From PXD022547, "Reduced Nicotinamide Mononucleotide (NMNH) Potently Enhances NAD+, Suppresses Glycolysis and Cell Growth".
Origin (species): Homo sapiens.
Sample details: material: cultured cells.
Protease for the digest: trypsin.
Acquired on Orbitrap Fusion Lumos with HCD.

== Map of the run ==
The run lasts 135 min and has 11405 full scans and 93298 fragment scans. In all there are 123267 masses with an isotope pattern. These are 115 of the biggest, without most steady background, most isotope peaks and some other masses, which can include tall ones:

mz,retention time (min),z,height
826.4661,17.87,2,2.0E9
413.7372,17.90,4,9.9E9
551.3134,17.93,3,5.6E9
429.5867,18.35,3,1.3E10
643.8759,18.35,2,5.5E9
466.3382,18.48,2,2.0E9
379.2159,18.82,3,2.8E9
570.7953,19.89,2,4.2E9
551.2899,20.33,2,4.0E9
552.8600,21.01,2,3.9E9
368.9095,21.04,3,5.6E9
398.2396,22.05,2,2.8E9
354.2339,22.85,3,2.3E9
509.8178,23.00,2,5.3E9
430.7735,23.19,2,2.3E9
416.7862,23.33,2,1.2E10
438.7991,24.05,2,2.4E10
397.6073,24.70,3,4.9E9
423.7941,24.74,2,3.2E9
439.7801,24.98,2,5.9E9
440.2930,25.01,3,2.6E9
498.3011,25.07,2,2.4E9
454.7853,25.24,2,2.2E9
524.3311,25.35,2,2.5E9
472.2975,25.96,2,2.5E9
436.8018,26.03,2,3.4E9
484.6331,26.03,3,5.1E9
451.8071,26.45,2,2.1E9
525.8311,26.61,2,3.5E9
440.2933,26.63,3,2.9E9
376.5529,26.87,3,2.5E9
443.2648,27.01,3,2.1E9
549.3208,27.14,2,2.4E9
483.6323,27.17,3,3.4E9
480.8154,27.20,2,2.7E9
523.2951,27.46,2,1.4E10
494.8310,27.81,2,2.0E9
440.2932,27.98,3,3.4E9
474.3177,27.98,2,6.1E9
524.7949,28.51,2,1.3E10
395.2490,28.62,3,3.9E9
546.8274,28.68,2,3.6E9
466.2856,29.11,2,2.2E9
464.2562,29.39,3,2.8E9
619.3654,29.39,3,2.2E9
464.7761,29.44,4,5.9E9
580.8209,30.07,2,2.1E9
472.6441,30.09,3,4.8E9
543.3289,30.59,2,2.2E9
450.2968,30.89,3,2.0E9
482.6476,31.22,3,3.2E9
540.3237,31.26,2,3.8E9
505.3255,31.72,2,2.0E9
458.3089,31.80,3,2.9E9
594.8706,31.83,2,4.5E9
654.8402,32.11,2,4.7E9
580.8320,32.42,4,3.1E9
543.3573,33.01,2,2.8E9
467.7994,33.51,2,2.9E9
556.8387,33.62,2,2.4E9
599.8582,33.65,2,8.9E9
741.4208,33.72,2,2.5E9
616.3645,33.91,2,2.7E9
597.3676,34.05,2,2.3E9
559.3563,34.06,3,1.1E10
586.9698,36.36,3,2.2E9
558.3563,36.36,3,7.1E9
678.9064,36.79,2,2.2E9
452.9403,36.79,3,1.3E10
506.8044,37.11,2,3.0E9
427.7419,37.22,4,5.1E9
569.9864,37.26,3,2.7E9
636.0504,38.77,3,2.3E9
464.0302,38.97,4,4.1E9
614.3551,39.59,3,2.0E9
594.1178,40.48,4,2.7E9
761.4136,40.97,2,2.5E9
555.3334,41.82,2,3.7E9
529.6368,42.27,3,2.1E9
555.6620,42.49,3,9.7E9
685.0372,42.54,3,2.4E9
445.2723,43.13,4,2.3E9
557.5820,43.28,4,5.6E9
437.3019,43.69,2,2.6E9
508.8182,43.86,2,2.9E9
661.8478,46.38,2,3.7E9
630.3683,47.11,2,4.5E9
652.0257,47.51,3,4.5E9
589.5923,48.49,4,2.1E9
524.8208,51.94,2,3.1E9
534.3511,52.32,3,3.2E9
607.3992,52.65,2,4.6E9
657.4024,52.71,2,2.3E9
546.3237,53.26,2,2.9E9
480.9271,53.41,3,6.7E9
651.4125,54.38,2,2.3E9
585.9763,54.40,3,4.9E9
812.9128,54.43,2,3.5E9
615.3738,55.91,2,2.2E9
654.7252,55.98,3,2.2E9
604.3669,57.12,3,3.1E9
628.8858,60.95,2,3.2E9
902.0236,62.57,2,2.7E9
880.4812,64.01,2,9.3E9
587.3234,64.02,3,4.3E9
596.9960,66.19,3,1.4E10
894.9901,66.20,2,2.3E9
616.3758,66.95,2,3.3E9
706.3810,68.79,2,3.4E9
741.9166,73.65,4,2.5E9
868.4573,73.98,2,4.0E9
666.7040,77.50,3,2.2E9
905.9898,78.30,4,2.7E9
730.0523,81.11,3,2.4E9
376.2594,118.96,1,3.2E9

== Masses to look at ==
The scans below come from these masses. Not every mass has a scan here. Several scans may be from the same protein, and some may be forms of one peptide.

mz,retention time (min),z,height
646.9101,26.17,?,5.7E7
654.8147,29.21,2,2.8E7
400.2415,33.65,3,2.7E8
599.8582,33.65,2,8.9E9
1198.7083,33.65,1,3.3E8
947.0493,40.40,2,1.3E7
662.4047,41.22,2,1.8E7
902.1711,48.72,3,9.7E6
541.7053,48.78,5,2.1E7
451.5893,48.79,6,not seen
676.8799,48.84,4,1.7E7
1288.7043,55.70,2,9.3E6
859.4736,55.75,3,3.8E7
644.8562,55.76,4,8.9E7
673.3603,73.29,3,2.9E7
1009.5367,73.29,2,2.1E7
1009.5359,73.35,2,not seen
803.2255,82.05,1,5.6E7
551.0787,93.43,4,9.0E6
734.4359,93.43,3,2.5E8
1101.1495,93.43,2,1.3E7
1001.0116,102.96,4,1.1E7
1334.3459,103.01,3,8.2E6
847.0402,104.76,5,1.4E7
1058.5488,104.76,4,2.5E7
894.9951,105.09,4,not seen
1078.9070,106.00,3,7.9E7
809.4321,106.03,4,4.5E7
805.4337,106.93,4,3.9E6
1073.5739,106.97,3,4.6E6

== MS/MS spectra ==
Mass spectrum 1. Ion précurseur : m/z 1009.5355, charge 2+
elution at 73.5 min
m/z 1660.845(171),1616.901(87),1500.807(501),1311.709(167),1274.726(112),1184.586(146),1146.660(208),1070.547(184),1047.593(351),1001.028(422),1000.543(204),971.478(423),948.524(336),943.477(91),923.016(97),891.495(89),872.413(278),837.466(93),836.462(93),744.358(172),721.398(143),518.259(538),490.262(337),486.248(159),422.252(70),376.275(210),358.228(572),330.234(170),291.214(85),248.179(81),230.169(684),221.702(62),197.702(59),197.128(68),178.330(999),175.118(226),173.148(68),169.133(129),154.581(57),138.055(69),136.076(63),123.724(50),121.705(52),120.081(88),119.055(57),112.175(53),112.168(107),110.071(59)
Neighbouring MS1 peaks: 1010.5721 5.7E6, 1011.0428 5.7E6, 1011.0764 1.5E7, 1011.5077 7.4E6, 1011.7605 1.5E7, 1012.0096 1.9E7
Assigned peaks: 230.169 cleaved tag; 358.228 b1; 518.259 b2; 1500.807 y14; 971.478 b6; 1001.028 precursor-NH3++; 1047.593 y10; 490.262 a2; 948.524 y9; 872.413 b5; 175.118 y1; 1146.660 y11; 1070.547 b7; 744.358 b4; 1660.845 y15; 330.234 a1; 1184.586 b9; 721.398 y6; 1274.726 y12; 891.495 y8; 136.076 Imm-Y
Hits:
  (tmt)-QC(cam)PEQVVGGIYGVLNR	99%

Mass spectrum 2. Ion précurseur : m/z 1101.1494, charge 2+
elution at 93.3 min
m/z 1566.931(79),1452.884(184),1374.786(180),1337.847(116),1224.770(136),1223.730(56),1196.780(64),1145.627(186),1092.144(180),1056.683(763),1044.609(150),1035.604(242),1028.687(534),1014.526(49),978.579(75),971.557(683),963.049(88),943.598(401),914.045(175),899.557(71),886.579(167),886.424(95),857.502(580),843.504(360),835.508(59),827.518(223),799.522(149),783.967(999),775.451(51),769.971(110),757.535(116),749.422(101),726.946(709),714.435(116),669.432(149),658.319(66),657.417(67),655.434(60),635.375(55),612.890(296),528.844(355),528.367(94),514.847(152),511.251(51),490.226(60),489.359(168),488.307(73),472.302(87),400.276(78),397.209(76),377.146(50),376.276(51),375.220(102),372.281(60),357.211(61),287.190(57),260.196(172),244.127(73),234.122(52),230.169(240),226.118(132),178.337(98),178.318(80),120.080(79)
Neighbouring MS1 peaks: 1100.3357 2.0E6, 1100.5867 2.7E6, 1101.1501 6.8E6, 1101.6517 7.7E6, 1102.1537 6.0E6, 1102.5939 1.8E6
Assigned peaks: 1035.604 b15++; 230.169 cleaved tag; 827.518 b6; 1374.786 y10; 1092.144 precursor-H2O++; 489.359 y2; 799.522 a6; 714.435 b5; 528.367 b3; 120.080 Imm-F; 978.579 y6; 657.417 b4; 1223.730 b10
Hits:
  GLK(tmt)EGIPALDNFLDK(tmt)L	80%
  none of these	20%

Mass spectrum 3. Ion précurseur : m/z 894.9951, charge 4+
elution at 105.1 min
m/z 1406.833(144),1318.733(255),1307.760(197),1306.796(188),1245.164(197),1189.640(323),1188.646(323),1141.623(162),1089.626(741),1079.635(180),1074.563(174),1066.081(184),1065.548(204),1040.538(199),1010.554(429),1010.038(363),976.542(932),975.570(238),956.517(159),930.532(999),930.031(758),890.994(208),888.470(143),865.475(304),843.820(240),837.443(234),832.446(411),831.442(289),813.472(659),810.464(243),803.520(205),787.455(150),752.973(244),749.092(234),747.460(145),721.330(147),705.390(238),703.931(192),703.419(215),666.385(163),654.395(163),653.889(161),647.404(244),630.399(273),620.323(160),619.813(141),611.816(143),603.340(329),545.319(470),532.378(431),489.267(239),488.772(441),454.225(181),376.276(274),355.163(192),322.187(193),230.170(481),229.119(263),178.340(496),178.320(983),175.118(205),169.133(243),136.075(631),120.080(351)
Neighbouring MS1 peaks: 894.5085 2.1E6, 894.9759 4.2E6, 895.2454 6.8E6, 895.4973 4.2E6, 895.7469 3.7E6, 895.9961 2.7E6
Assigned peaks: 930.532 y15++ isotope; 976.542 b6; 930.031 y15++; 1089.626 b7; 813.472 b5; 136.075 Imm-Y; 230.170 cleaved tag; 532.378 y2; 1010.038 y16++; 603.340 b3; 376.276 y1; 647.404 y3; 703.419 y11++; 1065.548 y17-NH3++; 355.163 int. PEQ; 1079.635 y7; 654.395 y10++ isotope; 653.889 y10++
Hits:
  (tmt)-LMEPIYLVEIQC(cam)PEQVVGGIYGVLN(deam)RK(tmt)	90%

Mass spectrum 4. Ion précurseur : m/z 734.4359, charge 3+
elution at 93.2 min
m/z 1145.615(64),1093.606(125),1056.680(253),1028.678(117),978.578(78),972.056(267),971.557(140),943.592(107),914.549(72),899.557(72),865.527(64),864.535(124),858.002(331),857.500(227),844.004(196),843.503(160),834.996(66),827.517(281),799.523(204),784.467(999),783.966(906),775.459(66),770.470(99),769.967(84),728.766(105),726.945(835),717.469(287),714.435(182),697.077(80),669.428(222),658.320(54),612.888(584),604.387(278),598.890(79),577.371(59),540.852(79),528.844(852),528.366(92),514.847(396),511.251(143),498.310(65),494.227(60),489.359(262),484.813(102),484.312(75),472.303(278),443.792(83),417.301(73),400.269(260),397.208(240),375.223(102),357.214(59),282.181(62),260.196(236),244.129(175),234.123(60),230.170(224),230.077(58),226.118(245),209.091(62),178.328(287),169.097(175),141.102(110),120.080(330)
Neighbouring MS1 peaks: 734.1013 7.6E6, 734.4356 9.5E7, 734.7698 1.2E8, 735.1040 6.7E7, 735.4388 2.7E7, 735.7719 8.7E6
Assigned peaks: 120.080 Imm-F; 717.469 y4; 827.517 b6; 604.387 y3; 489.359 y2; 230.170 cleaved tag; 799.523 a6; 714.435 b5; 1093.606 y7; 864.535 y5; 728.766 precursor-NH3+++; 528.366 b3; 978.578 y6; 498.310 b8++
Hits:
  GLK(tmt)EGIPALDNFLDK(tmt)L	99%

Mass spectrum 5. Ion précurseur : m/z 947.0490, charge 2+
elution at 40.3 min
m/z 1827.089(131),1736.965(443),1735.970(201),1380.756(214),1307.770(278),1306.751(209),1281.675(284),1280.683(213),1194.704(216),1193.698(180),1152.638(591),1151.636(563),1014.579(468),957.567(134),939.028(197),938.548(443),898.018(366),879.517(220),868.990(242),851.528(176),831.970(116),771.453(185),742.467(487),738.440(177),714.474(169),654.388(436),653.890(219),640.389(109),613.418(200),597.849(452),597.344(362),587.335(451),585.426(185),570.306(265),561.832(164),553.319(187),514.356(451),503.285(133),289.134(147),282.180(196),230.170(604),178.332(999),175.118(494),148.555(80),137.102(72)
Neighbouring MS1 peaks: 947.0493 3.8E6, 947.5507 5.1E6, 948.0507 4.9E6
Assigned peaks: no ion series assigned
Hits: unknown

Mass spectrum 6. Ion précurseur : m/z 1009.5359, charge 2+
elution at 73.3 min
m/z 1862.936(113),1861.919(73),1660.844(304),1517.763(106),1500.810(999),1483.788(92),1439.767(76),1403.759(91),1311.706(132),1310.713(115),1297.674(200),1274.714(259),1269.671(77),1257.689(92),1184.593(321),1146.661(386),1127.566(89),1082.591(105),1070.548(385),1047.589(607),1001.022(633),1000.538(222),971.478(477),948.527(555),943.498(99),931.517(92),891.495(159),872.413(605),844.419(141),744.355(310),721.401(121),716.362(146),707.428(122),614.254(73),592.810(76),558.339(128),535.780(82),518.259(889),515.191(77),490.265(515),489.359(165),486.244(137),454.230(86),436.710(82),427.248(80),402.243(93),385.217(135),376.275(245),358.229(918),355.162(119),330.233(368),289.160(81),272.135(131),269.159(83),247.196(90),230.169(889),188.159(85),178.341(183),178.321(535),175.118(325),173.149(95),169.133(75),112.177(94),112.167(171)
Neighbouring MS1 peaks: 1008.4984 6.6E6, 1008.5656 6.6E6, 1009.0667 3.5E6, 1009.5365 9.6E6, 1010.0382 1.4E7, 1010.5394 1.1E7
Same precursor as scan 1 and at about the same time. Shared peaks include that scan's y6, y8, y9, y10, y11, y12, y14 and y15.
Assigned peaks: 1500.810 y14; 358.229 b1; 230.169 cleaved tag; 518.259 b2; 1001.022 precursor-NH3++; 1047.589 y10; 872.413 b5; 948.527 y9; 490.265 a2; 971.478 b6; 1146.661 y11; 1070.548 b7; 330.233 a1; 175.118 y1; 1184.593 b9; 744.355 b4; 1660.844 y15; 1274.714 y12; 1000.538 precursor-H2O++; 1297.674 b10; 891.495 y8; 716.362 a4; 844.419 a5; 385.217 y3-NH3; 272.135 y2-NH3; 558.339 y5; 721.401 y6; 355.162 int. PEQ; 1517.763 b12; 402.243 y3; 1483.788 y14-NH3; 1257.689 y12-NH3; 1403.759 y13; 1127.566 b8; 454.230 int. PEQV; 289.160 y2; 515.191 int. C(cam)PEQ
Hits:
  (tmt)-QC(cam)PEQVVGGIYGVLNR	99%

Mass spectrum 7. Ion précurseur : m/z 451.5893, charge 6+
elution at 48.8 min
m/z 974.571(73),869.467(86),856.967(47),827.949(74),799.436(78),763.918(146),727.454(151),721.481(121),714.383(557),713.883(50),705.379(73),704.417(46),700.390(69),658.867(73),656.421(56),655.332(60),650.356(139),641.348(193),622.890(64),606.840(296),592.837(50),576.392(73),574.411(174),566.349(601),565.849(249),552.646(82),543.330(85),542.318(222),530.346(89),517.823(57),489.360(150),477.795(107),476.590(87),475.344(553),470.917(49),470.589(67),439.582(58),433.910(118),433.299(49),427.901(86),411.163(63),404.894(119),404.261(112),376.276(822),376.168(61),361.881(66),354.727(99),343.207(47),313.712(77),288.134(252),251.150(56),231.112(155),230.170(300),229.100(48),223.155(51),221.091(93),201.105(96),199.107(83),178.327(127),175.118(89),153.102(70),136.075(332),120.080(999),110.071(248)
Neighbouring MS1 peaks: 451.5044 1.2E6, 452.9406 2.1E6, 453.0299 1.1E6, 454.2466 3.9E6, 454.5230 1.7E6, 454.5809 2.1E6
Assigned peaks: 120.080 Imm-F; 376.276 y1; 714.383 b10++; 475.344 y2; 230.170 cleaved tag; 606.840 b8++; 110.071 Imm-H; 542.318 b7++; 641.348 b9-H2O++; 574.411 y3; 763.918 b11++; 650.356 b9++; 721.481 y4; 404.894 b8+++; 433.910 b9+++; 404.261 b5++; 477.795 b6++; 354.727 b4++; 201.105 int. PM-CO; 476.590 b10+++; 869.467 b14-H2O++; 199.107 int. TP; 799.436 b12++; 827.949 b13++; 705.379 b10-H2O++; 361.881 b7+++; 376.168 int. PMF; 229.100 int. PM
Hits:
  (tmt)-KRGHVFEESQVAGTPMFVVK(tmt)	65%
  K(tmt)RGHVFEESQVAGTPMFVVK(tmt)	30%

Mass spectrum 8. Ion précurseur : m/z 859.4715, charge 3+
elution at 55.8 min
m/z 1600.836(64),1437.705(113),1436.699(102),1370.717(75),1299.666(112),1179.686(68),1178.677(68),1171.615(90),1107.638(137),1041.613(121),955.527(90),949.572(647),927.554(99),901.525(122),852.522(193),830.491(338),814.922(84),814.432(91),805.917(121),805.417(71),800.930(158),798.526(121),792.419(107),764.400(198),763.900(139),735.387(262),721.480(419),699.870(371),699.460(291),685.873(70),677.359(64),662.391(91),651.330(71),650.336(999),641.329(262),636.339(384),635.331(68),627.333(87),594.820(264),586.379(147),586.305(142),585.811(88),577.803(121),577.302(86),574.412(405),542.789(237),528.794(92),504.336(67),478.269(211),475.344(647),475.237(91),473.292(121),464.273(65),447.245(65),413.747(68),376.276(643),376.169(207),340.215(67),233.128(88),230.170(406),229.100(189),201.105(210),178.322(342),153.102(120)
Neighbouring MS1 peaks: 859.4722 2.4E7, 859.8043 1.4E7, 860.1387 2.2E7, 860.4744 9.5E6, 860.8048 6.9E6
Assigned peaks: 650.336 b9++; 475.344 y2; 949.572 y6; 376.276 y1; 721.480 y4; 230.170 cleaved tag; 574.412 y3; 699.870 b10++; 641.329 b9-H2O++; 735.387 b11++; 542.789 b7++; 478.269 b6++; 201.105 int. PM-CO; 376.169 int. PMF; 764.400 b12++ isotope; 852.522 y5; 229.100 int. PM; 586.305 b8++; 763.900 b12++; 1107.638 y8; 577.803 b8-H2O++ isotope; 805.917 b13-NH3++; 1299.666 b9; 662.391 b4-NH3; 475.237 int. PMFV; 1171.615 b8; 955.527 b6; 577.302 b8-H2O++; 805.417 b13-H2O++; 413.747 b5++; 1179.686 y9 isotope; 1178.677 y9; 340.215 b4++
Hits:
  (tmt)-RGHVFEESQVAGTPMFVVK(tmt)	99%

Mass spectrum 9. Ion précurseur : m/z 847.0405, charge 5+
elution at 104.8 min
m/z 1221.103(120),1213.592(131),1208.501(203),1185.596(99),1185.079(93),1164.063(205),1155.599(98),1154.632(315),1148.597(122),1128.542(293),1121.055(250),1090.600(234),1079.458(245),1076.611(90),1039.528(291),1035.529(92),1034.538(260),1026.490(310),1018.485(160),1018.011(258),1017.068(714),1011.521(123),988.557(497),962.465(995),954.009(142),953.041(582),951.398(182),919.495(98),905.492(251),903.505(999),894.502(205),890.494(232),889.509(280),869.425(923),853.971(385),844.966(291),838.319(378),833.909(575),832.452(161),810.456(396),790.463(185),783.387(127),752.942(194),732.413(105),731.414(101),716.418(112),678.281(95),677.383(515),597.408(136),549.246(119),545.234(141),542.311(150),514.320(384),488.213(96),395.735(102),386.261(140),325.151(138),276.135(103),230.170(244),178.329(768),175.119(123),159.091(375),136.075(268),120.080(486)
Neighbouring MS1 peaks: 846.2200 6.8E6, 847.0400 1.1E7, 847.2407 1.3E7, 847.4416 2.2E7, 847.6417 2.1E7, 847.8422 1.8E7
Assigned peaks: 903.505 b12++; 962.465 y14++; 869.425 y13++; 1017.068 b15++; 953.041 b13++; 833.909 y12++; 677.383 b4; 988.557 b14++; 120.080 Imm-F; 810.456 b10++; 853.971 b11++; 514.320 b3; 838.319 y6; 159.091 Imm-W; 1154.632 b17++; 1026.490 y15++; 1128.542 y17++; 844.966 b11-H2O++; 136.075 Imm-Y; 1034.538 b7; 905.492 b6; 1079.458 y9; 230.170 cleaved tag; 1090.600 b16++; 1164.063 y18++; 894.502 b12-H2O++; 1208.501 y10; 752.942 b9++; 790.463 b5; 951.398 y7; 386.261 b2; 1213.592 y19++; 783.387 y11++; 175.119 y1; 549.246 y4; 276.135 int. FQ; 1185.596 y27+++; 678.281 y5
Hits:
  (tmt)-GVQYLN(deam)EIK(tmt)DSVVAGFQWATK(tmt)EGALC(cam)EENMR	99%

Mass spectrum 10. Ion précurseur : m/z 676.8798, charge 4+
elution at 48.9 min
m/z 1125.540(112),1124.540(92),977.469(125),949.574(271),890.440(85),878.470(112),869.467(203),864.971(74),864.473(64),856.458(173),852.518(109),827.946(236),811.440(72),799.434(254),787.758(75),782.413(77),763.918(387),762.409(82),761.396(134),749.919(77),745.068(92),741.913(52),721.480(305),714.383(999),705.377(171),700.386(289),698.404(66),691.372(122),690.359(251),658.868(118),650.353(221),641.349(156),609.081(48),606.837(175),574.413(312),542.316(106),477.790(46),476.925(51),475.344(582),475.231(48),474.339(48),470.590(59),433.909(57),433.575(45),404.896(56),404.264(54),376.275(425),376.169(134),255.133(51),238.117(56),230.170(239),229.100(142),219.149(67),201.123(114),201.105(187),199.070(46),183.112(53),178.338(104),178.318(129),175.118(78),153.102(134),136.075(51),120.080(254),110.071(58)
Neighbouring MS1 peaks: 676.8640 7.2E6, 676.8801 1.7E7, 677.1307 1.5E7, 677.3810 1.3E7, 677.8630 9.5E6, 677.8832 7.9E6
Compared with scan 8, the neutral mass is about 128.10 Da heavier. Shared peaks include scan 8's y1, y2, y3, y4, y5 and y6. Shifted by that mass, divided by the ion's charge: that scan's b4++ to 404.264 (b5++ here), b6++ to 542.316 (b7++ here), b7++ to 606.837 (b8++ here), b8++ to 650.353 (b9++ here), b9++ to 714.383 (b10++ here).
Assigned peaks: 714.383 b10++; 475.344 y2; 376.275 y1; 763.918 b11++; 574.413 y3; 721.480 y4; 949.574 y6; 120.080 Imm-F; 799.434 b12++; 230.170 cleaved tag; 827.946 b13++; 650.353 b9++; 869.467 b14-H2O++; 201.105 int. PM-CO; 606.837 b8++; 705.377 b10-H2O++; 641.349 b9-H2O++; 229.100 int. PM; 376.169 int. PMF; 878.470 b14++; 852.518 y5; 542.316 b7++; 811.440 y13++; 110.071 Imm-H; 433.909 b9+++; 404.896 b8+++; 404.264 b5++
Hits:
  (tmt)-KRGHVFEESQVAGTPMFVVK(tmt)	70%
  K(tmt)RGHVFEESQVAGTPMFVVK(tmt)	30%

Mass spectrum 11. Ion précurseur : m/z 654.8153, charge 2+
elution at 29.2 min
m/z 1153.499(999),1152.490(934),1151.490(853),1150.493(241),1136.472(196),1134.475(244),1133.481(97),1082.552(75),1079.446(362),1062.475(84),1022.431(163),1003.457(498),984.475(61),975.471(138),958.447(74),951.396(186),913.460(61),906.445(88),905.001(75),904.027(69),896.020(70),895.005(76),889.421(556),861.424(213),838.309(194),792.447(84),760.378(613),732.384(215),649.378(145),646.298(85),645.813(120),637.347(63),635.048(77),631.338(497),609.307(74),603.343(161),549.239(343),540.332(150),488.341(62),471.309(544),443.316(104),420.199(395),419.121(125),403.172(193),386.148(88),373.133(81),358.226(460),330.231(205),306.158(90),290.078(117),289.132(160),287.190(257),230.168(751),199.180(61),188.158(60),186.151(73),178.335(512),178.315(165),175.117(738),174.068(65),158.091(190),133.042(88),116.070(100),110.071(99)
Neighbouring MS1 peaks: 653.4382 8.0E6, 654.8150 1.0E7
Compared with scan 9, the neutral mass is about 2922.55 Da lighter. The peaks in common include scan 9's y1, y4, y6 and y7.
Assigned peaks: 230.168 cleaved tag; 175.117 y1; 760.378 b5; 889.421 b6; 471.309 b3; 1003.457 b7; 631.338 b4; 358.226 b2; 420.199 y3; 549.239 y4; 287.190 b1; 732.384 a5; 861.424 a6; 330.231 a2; 838.309 y6; 403.172 y3-NH3; 158.091 y1-NH3; 951.396 y7; 1022.431 y8; 603.343 a4; 289.132 y2-NH3; 975.471 a7; 419.121 int. C(cam)EE; 290.078 int. C(cam)E; 443.316 a3; 306.158 y2; 133.042 Imm-C(cam); 646.298 precursor-NH3++; 373.133 int. EEN
Hits:
  (tmt)-GALC(cam)EENMR	99%

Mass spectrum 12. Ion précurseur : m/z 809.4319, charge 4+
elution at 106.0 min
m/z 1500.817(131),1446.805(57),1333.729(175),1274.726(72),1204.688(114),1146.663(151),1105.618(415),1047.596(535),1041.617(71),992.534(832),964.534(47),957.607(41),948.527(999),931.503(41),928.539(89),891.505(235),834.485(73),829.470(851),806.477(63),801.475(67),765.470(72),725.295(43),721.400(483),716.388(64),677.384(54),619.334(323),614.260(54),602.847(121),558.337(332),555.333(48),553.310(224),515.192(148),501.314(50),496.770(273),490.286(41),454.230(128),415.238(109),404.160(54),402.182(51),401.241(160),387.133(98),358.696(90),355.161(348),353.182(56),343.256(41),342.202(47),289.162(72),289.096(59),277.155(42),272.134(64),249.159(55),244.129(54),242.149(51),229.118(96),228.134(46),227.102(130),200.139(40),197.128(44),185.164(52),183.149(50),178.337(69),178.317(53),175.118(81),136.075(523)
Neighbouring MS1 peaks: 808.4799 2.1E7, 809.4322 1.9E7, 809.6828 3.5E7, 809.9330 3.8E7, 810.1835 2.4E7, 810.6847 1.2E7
Compared with scan 6, the neutral mass is about 1216.64 Da heavier. The peaks in common include scan 6's y5, y6, y8, y9, y10, y11, y12 and y14.
Assigned peaks: 948.527 y9; 829.470 b5; 992.534 b6; 1047.596 y10; 136.075 Imm-Y; 721.400 y6; 1105.618 b7; 355.161 int. PEQ; 558.337 y5; 619.334 b3; 891.505 y8; 1333.729 b9; 1146.663 y11; 515.192 int. QC(cam)PE; 1500.817 y14; 227.102 int. EP; 454.230 int. PEQV; 1204.688 b8; 387.133 int. C(cam)PE; 229.118 int. VE; 928.539 b6-CH4SO; 175.118 y1; 834.485 y7; 289.162 y2; 1274.726 y12; 765.470 b5-CH4SO; 1041.617 b7-CH4SO; 801.475 a5; 272.134 y2-NH3; 716.388 b4; 289.096 int. QC(cam); 1446.805 b10; 249.159 int. IY-CO; 402.182 int. IQC(cam); 242.149 int. IQ; 501.314 y4; 555.333 b3-CH4SO; 342.202 int. LVE; 964.534 a6; 228.134 int. QV; 277.155 int. IY; 931.503 y9-NH3; 490.286 b2; 343.256 b1; 200.139 int. QV-CO
Hits:
  (tmt)-LM(ox)EPIYLVEIQC(cam)PEQVVGGIYGVLNR	99%

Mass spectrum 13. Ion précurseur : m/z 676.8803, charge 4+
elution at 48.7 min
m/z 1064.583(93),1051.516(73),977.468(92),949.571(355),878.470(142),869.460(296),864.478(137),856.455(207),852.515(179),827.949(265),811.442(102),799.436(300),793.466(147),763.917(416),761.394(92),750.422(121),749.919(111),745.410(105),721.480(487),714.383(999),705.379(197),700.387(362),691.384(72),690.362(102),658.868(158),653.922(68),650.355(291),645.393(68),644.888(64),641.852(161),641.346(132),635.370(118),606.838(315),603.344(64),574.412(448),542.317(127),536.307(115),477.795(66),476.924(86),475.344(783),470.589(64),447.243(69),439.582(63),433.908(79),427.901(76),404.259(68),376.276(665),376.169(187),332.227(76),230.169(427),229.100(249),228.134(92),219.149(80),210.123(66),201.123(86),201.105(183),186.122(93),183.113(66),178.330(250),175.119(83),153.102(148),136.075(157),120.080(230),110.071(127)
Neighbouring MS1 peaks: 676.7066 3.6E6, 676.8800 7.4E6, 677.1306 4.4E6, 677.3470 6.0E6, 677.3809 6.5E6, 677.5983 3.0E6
Against scan 8, this peptide measures about 128.10 Da heavier. The peaks in common include scan 8's y1, y2, y3, y4, y5 and y6. Moved by the same mass, divided by the ion's charge: that scan's b4++ to 404.259 (b5++ here), b5++ to 477.795 (b6++ here), b6++ to 542.317 (b7++ here), b7++ to 606.838 (b8++ here), b8++ to 650.355 (b9++ here).
Assigned peaks: 714.383 b10++; 475.344 y2; 376.276 y1; 721.480 y4; 574.412 y3; 230.169 cleaved tag; 763.917 b11++; 949.571 y6; 606.838 b8++; 799.436 b12++; 869.460 b14-H2O++; 650.355 b9++; 827.949 b13++; 229.100 int. PM; 120.080 Imm-F; 705.379 b10-H2O++; 376.169 int. PMF; 201.105 int. PM-CO; 852.515 y5; 641.852 b9-H2O++ isotope; 878.470 b14++; 641.346 b9-H2O++; 110.071 Imm-H; 542.317 b7++; 811.442 y13++; 228.134 int. QV; 433.908 b9+++; 404.259 b5++; 477.795 b6++
Hits:
  (tmt)-KRGHVFEESQVAGTPMFVVK(tmt)	50%
  K(tmt)RGHVFEESQVAGTPMFVVK(tmt)	50%

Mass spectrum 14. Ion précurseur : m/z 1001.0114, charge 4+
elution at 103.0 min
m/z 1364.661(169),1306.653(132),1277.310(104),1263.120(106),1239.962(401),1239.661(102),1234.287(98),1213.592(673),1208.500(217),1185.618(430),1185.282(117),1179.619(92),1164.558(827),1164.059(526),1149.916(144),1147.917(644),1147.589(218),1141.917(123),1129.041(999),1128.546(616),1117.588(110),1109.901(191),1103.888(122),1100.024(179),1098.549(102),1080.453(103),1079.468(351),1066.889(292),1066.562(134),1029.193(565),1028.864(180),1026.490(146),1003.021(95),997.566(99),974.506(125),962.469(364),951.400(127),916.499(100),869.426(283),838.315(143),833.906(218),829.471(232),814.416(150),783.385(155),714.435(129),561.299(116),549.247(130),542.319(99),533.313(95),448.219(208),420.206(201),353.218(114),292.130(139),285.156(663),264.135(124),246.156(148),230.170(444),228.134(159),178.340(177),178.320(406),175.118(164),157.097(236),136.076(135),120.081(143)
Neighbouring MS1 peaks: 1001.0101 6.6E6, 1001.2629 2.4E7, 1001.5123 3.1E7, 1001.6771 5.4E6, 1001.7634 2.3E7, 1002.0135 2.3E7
Relative to scan 9, the neutral mass is about 230.15 Da lighter. Shared peaks include scan 9's y11++, y12++, y13++, y14++, y15++, y17++, y18++ and y19++.
Assigned peaks: 1129.041 y17++ isotope; 1164.558 y18++ isotope; 1213.592 y19++; 285.156 b3; 1147.917 y26+++ isotope; 1128.546 y17++; 1029.193 y23+++ isotope; 1164.059 y18++; 230.170 cleaved tag; 1185.618 y27+++ isotope; 962.469 y14++; 1079.468 y9; 1066.889 y24+++ isotope; 869.426 y13++; 157.097 b2; 1147.589 y26+++; 833.906 y12++; 1208.500 y10; 448.219 b4; 420.206 y3; 1028.864 y23+++; 1100.024 y16++; 175.118 y1; 228.134 int. VQ; 783.385 y11++; 1026.490 y15++; 120.081 Imm-F; 838.315 y6; 292.130 int. QY; 136.076 Imm-Y; 1066.562 y24+++; 1306.653 y21++; 549.247 y4; 714.435 int. NEIK(tmt); 951.400 y7; 264.135 int. QY-CO; 1185.282 y27+++; 561.299 b5; 1263.120 y20++
Hits:
  GVQYLNEIK(tmt)DSVVAGFQWATK(tmt)EGALC(cam)EENMR	99%

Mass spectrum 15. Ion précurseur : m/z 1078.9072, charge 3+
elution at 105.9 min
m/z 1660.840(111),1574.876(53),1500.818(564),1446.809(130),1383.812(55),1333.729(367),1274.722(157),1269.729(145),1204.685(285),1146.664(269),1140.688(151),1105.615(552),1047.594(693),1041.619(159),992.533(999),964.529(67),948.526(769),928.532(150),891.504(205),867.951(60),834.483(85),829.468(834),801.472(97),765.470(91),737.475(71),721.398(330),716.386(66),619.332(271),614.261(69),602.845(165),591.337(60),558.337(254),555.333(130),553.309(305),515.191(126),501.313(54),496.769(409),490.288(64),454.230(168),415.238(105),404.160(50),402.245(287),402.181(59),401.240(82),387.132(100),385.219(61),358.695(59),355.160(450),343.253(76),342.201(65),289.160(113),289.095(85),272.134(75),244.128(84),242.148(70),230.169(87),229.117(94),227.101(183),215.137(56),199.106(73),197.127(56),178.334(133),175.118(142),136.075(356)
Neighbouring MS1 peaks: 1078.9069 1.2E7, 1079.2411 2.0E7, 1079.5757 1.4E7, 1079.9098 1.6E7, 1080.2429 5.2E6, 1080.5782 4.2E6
Same neutral mass as scan 12, in a different charge state and at about the same time. Recurring here: scan 12's y6, y7, y8, y9, y10, y11, y12 and y14.
Assigned peaks: 992.533 b6; 829.468 b5; 948.526 y9; 1047.594 y10; 1500.818 y14; 1105.615 b7; 355.160 int. PEQ; 1333.729 b9; 136.075 Imm-Y; 721.398 y6; 402.245 y3; 1204.685 b8; 619.332 b3; 1146.664 y11; 558.337 y5; 891.504 y8; 227.101 int. EP; 454.230 int. PEQV; 1041.619 b7-CH4SO; 1274.722 y12; 1140.688 b8-CH4SO; 928.532 b6-CH4SO; 1269.729 b9-CH4SO; 175.118 y1; 555.333 b3-CH4SO; 1446.809 b10; 515.191 int. QC(cam)PE; 289.160 y2; 1660.840 y15; 387.132 int. C(cam)PE; 801.472 a5; 229.117 int. VE; 765.470 b5-CH4SO; 230.169 cleaved tag; 289.095 int. QC(cam); 834.483 y7; 343.253 b1; 272.134 y2-NH3; 199.106 int. EP-CO; 242.148 int. IQ; 716.386 b4; 342.201 int. LVE; 490.288 b2; 385.219 y3-NH3; 591.337 a3; 402.181 int. IQC(cam); 501.313 y4; 1574.876 b11
Hits:
  (tmt)-LM(ox)EPIYLVEIQC(cam)PEQVVGGIYGVLNR	99%

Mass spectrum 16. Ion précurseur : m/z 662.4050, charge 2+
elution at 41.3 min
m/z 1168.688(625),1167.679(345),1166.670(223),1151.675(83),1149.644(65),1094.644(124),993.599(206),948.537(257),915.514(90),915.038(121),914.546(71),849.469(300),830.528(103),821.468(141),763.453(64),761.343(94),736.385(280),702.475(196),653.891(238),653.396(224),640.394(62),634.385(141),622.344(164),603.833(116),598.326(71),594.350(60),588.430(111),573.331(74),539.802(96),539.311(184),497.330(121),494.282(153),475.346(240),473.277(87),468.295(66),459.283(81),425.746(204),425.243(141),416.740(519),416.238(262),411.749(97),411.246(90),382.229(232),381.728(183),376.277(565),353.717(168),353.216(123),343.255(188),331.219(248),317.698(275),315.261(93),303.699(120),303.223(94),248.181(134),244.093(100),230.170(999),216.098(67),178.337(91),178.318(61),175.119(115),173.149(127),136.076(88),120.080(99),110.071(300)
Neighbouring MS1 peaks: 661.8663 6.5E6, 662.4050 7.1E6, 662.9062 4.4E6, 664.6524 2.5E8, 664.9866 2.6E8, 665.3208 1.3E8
Assigned peaks: 230.170 cleaved tag; 376.277 y1; 849.469 b5; 736.385 b4; 948.537 b6; 331.219 b1; 475.346 y2; 653.891 precursor-NH3++; 653.396 precursor-H2O++; 993.599 y6; 702.475 y4; 622.344 b3; 494.282 b2; 588.430 y3; 830.528 y5; 303.223 a1; 136.076 Imm-Y; 594.350 a3
Hits:
  (tmt)-TYQNLVK(tmt)	99%

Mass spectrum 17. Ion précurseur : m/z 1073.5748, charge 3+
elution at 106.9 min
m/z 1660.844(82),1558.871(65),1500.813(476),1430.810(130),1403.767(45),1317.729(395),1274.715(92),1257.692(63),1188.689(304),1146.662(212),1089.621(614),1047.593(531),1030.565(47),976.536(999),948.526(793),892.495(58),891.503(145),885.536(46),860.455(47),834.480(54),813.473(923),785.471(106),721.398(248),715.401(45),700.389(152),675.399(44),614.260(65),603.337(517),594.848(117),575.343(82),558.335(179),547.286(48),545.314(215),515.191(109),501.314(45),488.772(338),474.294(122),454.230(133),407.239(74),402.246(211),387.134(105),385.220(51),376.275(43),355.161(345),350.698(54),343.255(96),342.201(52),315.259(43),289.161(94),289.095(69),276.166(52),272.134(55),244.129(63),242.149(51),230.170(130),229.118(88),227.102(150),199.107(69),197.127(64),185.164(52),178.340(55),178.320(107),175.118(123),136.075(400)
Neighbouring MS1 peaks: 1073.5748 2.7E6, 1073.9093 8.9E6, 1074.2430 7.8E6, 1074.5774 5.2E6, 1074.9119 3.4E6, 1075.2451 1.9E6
Compared with scan 12, this peptide measures about 16.00 Da lighter. Shared peaks include scan 12's y6, y7, y8, y9, y10, y11, y12 and y14. Shifted by that mass: that scan's b2 to 474.294, b3 to 603.337, b4 to 700.389, b5 to 813.473, b6 to 976.536.
Assigned peaks: 976.536 b6; 813.473 b5; 948.526 y9; 1089.621 b7; 1047.593 y10; 603.337 b3; 1500.813 y14; 136.075 Imm-Y; 1317.729 b9; 355.161 int. PEQ; 1188.689 b8; 721.398 y6; 1146.662 y11; 402.246 y3; 558.335 y5; 700.389 b4; 227.102 int. EP; 891.503 y8; 454.230 int. PEQV; 1430.810 b10; 230.170 cleaved tag; 175.118 y1; 474.294 b2; 515.191 int. QC(cam)PE; 387.134 int. C(cam)PE; 343.255 b1; 289.161 y2; 1274.715 y12; 229.118 int. VE; 1660.844 y15; 575.343 a3; 199.107 int. EP-CO; 289.095 int. QC(cam); 1558.871 b11; 1257.692 y12-NH3; 272.134 y2-NH3; 834.480 y7; 342.201 int. LVE; 242.149 int. IQ; 385.220 y3-NH3; 1030.565 y10-NH3; 715.401 int. PIYLVE; 1403.767 y13; 501.314 y4; 315.259 a1
Hits:
  (tmt)-LMEPIYLVEIQC(cam)PEQVVGGIYGVLNR	99%

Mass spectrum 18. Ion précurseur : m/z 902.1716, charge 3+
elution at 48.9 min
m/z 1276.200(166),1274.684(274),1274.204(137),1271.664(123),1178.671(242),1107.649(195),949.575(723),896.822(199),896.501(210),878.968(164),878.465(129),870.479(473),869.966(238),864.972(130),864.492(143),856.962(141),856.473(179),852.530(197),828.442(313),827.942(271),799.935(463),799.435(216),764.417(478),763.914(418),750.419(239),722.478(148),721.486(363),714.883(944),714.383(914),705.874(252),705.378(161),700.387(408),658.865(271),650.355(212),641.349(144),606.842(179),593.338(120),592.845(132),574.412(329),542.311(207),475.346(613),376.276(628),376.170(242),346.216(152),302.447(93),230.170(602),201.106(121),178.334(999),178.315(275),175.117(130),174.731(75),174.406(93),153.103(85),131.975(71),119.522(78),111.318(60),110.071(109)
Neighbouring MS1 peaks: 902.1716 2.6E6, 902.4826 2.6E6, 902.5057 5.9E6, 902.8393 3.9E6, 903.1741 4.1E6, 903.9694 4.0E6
Compared with scan 8, this peptide measures about 128.10 Da heavier. Recurring here: that scan's y1, y2, y3, y4, y5, y6, y8 and y9. Shifted by that mass, divided by the ion's charge: scan 8's b6++ to 542.311 (b7++ here), b7++ to 606.842 (b8++ here), b8++ to 650.355 (b9++ here), b9++ to 714.383 (b10++ here), b10++ to 763.914 (b11++ here).
Assigned peaks: 714.883 b10++ isotope; 714.383 b10++; 949.575 y6; 376.276 y1; 475.346 y2; 230.170 cleaved tag; 764.417 b11++ isotope; 763.914 b11++; 721.486 y4; 574.412 y3; 828.442 b13++ isotope; 827.942 b13++; 705.874 b10-NH3++; 376.170 int. PMF; 1178.671 y9; 869.966 b14-NH3++; 799.435 b12++; 650.355 b9++; 896.501 precursor-NH3+++; 542.311 b7++; 852.530 y5; 1107.649 y8; 606.842 b8++; 878.968 b14++ isotope; 705.378 b10-H2O++; 346.216 b4-NH3++; 641.349 b9-H2O++; 878.465 b14++; 110.071 Imm-H
Hits:
  (tmt)-KRGHVFEESQVAGTPMFVVK(tmt)	65%
  K(tmt)RGHVFEESQVAGTPMFVVK(tmt)	30%

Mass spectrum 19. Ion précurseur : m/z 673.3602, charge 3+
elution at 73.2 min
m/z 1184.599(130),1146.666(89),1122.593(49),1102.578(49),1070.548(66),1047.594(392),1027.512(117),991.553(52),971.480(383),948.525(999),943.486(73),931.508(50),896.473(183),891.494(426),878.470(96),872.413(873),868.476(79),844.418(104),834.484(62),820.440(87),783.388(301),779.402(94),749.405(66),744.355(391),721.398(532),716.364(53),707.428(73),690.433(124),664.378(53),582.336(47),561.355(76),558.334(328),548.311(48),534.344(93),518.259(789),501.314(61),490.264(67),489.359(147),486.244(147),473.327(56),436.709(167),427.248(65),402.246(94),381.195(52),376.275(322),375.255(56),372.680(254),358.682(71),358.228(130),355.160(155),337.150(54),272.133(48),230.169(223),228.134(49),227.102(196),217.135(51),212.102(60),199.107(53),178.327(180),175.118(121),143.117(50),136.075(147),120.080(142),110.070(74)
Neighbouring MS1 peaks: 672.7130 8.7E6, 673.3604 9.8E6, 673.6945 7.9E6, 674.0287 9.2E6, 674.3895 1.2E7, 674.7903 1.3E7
Same neutral mass as scan 6, at another charge and at about the same time. Recurring here: that scan's b9, y1, y3, y5, y6, y9, y10 and y11.
Assigned peaks: 948.525 y9; 872.413 b5; 518.259 b2; 721.398 y6; 1047.594 y10; 744.355 b4; 971.480 b6; 558.334 y5; 230.169 cleaved tag; 227.102 int. PE; 355.160 int. PEQ; 136.075 Imm-Y; 358.228 b1; 1184.599 b9; 175.118 y1; 844.418 a5; 402.246 y3; 1146.666 y11; 943.486 a6; 490.264 a2; 1070.548 b7; 834.484 y7; 501.314 y4; 337.150 int. PEQ-H2O; 716.364 a4; 199.107 int. PE-CO; 228.134 int. QV; 272.133 y2-NH3
Hits:
  (tmt)-QC(cam)PEQVVGGIYGVLNR	99%

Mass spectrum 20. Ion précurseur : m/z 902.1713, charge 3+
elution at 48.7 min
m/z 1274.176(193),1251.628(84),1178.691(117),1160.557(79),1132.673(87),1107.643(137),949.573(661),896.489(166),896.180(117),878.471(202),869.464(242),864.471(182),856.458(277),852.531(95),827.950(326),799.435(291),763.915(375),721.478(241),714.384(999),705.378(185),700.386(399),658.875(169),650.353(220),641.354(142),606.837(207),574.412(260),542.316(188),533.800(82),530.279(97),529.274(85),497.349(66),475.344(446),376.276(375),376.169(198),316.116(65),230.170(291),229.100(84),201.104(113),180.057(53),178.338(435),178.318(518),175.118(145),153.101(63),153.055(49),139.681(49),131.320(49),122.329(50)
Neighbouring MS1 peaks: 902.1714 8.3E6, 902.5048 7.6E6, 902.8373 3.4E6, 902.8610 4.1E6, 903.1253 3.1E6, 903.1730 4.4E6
Against scan 8, this peptide measures about 128.10 Da heavier. Shared peaks include that scan's y1, y2, y3, y4, y6 and y8. Moved by the same mass, divided by the ion's charge: scan 8's b6++ to 542.316 (b7++ here), b7++ to 606.837 (b8++ here), b8++ to 650.353 (b9++ here), b9++ to 714.384 (b10++ here), b10++ to 763.915 (b11++ here).
Assigned peaks: 714.384 b10++; 949.573 y6; 475.344 y2; 376.276 y1; 763.915 b11++; 827.950 b13++; 230.170 cleaved tag; 799.435 b12++; 574.412 y3; 869.464 b14-H2O++; 721.478 y4; 650.353 b9++; 606.837 b8++; 878.471 b14++; 376.169 int. PMF; 542.316 b7++; 705.378 b10-H2O++; 896.489 precursor-NH3+++; 641.354 b9-H2O++; 1107.643 y8; 201.104 int. PM-CO; 229.100 int. PM; 533.800 b7-NH3++
Hits:
  (tmt)-KRGHVFEESQVAGTPMFVVK(tmt)	90%
  K(tmt)RGHVFEESQVAGTPMFVVK(tmt)	10%

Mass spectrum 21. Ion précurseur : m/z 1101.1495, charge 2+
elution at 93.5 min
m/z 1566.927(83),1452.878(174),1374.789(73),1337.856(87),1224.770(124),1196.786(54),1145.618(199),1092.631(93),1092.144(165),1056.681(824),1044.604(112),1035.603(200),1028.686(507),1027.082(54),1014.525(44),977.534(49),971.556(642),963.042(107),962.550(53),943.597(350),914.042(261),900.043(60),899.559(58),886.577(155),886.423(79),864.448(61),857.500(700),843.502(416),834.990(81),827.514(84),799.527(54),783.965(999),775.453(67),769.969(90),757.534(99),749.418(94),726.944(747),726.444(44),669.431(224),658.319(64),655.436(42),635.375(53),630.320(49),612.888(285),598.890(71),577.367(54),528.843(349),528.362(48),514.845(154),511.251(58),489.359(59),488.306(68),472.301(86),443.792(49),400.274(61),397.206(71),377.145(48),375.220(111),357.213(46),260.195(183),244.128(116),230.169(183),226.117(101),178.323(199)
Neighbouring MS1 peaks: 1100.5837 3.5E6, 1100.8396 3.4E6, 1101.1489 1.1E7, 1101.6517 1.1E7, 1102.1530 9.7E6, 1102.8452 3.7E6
Assigned peaks: 1035.603 b15++; 230.169 cleaved tag; 1092.144 precursor-H2O++; 1092.631 precursor-NH3++; 827.514 b6; 1374.789 y10; 489.359 y2; 1027.082 b15-NH3++; 799.527 a6; 528.362 b3
Hits:
  GLK(tmt)EGIPALDNFLDK(tmt)L	30%
  (tmt)-LENK(tmt)LTLLGATGIEDR	5%
  none of these	65%

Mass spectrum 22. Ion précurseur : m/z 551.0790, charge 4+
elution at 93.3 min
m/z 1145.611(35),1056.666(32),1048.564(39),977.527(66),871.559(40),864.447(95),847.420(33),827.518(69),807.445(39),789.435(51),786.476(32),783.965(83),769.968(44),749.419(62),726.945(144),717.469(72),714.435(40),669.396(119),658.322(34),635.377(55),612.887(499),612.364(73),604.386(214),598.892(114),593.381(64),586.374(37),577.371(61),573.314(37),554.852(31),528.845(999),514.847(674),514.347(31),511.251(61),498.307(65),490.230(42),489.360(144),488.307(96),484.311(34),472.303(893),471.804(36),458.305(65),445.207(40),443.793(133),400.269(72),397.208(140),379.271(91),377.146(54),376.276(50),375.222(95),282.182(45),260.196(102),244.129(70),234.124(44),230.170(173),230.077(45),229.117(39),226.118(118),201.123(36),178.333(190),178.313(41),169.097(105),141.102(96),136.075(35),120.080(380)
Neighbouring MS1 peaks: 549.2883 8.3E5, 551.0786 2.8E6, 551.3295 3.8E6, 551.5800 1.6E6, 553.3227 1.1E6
The same neutral mass as scan 4, at another charge and at about the same time. Shared peaks include that scan's b5, b6, b8++, y2, y3 and y4.
Assigned peaks: 120.080 Imm-F; 604.386 y3; 230.170 cleaved tag; 489.360 y2; 612.364 b10++; 717.469 y4; 827.518 b6; 498.307 b8++; 714.435 b5; 586.374 y3-H2O; 554.852 b9++
Hits:
  GLK(tmt)EGIPALDNFLDK(tmt)L	98%

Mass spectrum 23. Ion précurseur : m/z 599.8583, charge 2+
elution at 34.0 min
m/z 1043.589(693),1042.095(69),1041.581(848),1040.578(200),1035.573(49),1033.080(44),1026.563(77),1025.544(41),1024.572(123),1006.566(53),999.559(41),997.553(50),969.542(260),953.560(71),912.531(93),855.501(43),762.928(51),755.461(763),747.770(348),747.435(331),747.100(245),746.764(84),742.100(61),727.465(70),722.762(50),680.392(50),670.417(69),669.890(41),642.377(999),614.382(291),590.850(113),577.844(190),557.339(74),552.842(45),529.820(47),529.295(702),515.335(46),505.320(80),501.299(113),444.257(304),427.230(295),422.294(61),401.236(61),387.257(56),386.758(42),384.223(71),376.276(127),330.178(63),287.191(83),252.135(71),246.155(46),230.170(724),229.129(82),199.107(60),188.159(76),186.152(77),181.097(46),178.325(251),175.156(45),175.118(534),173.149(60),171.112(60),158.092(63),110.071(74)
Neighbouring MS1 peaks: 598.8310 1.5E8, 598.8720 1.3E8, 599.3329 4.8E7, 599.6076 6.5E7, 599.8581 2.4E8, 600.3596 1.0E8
Assigned peaks: 642.377 b5; 755.461 b6; 230.170 cleaved tag; 529.295 b4; 175.118 y1; 444.257 y4; 427.230 y4-NH3; 614.382 a5; 590.850 precursor-H2O++; 501.299 a4; 912.531 y9; 287.191 b1; 229.129 y2-NH3; 557.339 y5; 953.560 b8; 727.465 a6; 670.417 y6; 330.178 y3-NH3; 158.092 y1-NH3; 401.236 b3; 171.112 int. PT-CO; 199.107 int. PT; 246.155 y2; 181.097 int. PT-H2O; 855.501 y8
Hits:
  (tmt)-GGGQIIPTAR	99%

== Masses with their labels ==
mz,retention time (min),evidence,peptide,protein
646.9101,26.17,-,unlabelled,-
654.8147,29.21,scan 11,(tmt)-GALC(cam)EENMR,EEF2
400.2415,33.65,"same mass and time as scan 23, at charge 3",(tmt)-GGGQIIPTAR,EEF2 (or a close relative)
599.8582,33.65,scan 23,(tmt)-GGGQIIPTAR,EEF2 (or a close relative)
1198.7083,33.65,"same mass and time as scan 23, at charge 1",(tmt)-GGGQIIPTAR,EEF2 (or a close relative)
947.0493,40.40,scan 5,unlabelled,-
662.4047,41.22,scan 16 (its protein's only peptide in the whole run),(tmt)-TYQNLVK(tmt),PHIP (rests on one peptide)
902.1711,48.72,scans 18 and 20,(tmt)-KRGHVFEESQVAGTPMFVVK(tmt) (site uncertain),EEF2
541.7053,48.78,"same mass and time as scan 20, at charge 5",(tmt)-KRGHVFEESQVAGTPMFVVK(tmt) (site uncertain),EEF2
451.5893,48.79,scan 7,(tmt)-KRGHVFEESQVAGTPMFVVK(tmt) (site uncertain),EEF2
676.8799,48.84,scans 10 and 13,(tmt)-KRGHVFEESQVAGTPMFVVK(tmt) (site uncertain),EEF2
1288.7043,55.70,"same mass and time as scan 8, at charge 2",(tmt)-RGHVFEESQVAGTPMFVVK(tmt),EEF2
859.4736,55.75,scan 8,(tmt)-RGHVFEESQVAGTPMFVVK(tmt),EEF2
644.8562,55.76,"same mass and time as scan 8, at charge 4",(tmt)-RGHVFEESQVAGTPMFVVK(tmt),EEF2
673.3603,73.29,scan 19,(tmt)-QC(cam)PEQVVGGIYGVLNR,EEF2
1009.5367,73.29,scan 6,(tmt)-QC(cam)PEQVVGGIYGVLNR,EEF2
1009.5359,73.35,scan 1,(tmt)-QC(cam)PEQVVGGIYGVLNR,EEF2
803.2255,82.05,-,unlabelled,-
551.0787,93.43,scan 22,GLK(tmt)EGIPALDNFLDK(tmt)L,EEF2
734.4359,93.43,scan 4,GLK(tmt)EGIPALDNFLDK(tmt)L,EEF2
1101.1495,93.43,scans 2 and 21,GLK(tmt)EGIPALDNFLDK(tmt)L (uncertain),"EEF2, if the peptide is right"
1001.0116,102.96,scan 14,GVQYLNEIK(tmt)DSVVAGFQWATK(tmt)EGALC(cam)EENMR,EEF2
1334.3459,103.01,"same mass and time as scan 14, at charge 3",GVQYLNEIK(tmt)DSVVAGFQWATK(tmt)EGALC(cam)EENMR,EEF2
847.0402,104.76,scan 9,(tmt)-GVQYLN(deam)EIK(tmt)DSVVAGFQWATK(tmt)EGALC(cam)EENMR,EEF2
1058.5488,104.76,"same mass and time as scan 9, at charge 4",(tmt)-GVQYLN(deam)EIK(tmt)DSVVAGFQWATK(tmt)EGALC(cam)EENMR,EEF2
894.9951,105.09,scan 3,(tmt)-LMEPIYLVEIQC(cam)PEQVVGGIYGVLN(deam)RK(tmt),EEF2
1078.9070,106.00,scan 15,(tmt)-LM(ox)EPIYLVEIQC(cam)PEQVVGGIYGVLNR,EEF2
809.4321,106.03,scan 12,(tmt)-LM(ox)EPIYLVEIQC(cam)PEQVVGGIYGVLNR,EEF2
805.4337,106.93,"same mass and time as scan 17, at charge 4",(tmt)-LMEPIYLVEIQC(cam)PEQVVGGIYGVLNR,EEF2
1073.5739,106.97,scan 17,(tmt)-LMEPIYLVEIQC(cam)PEQVVGGIYGVLNR,EEF2

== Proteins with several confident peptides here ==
- Scans 1, 3, 4, 6, 7, 8, 9, 10, 11, 12, 13, 14, 15, 17, 18, 19, 20, 22 and 23: 9 peptides of Elongation factor 2 (EEF2, P13639). These scans cover residues 668-698, 717-726, 740-785 and 843-858 of its 858 residues. 1 of the peptides could also come from a close relative. Scans 2 and 21 may belong here too.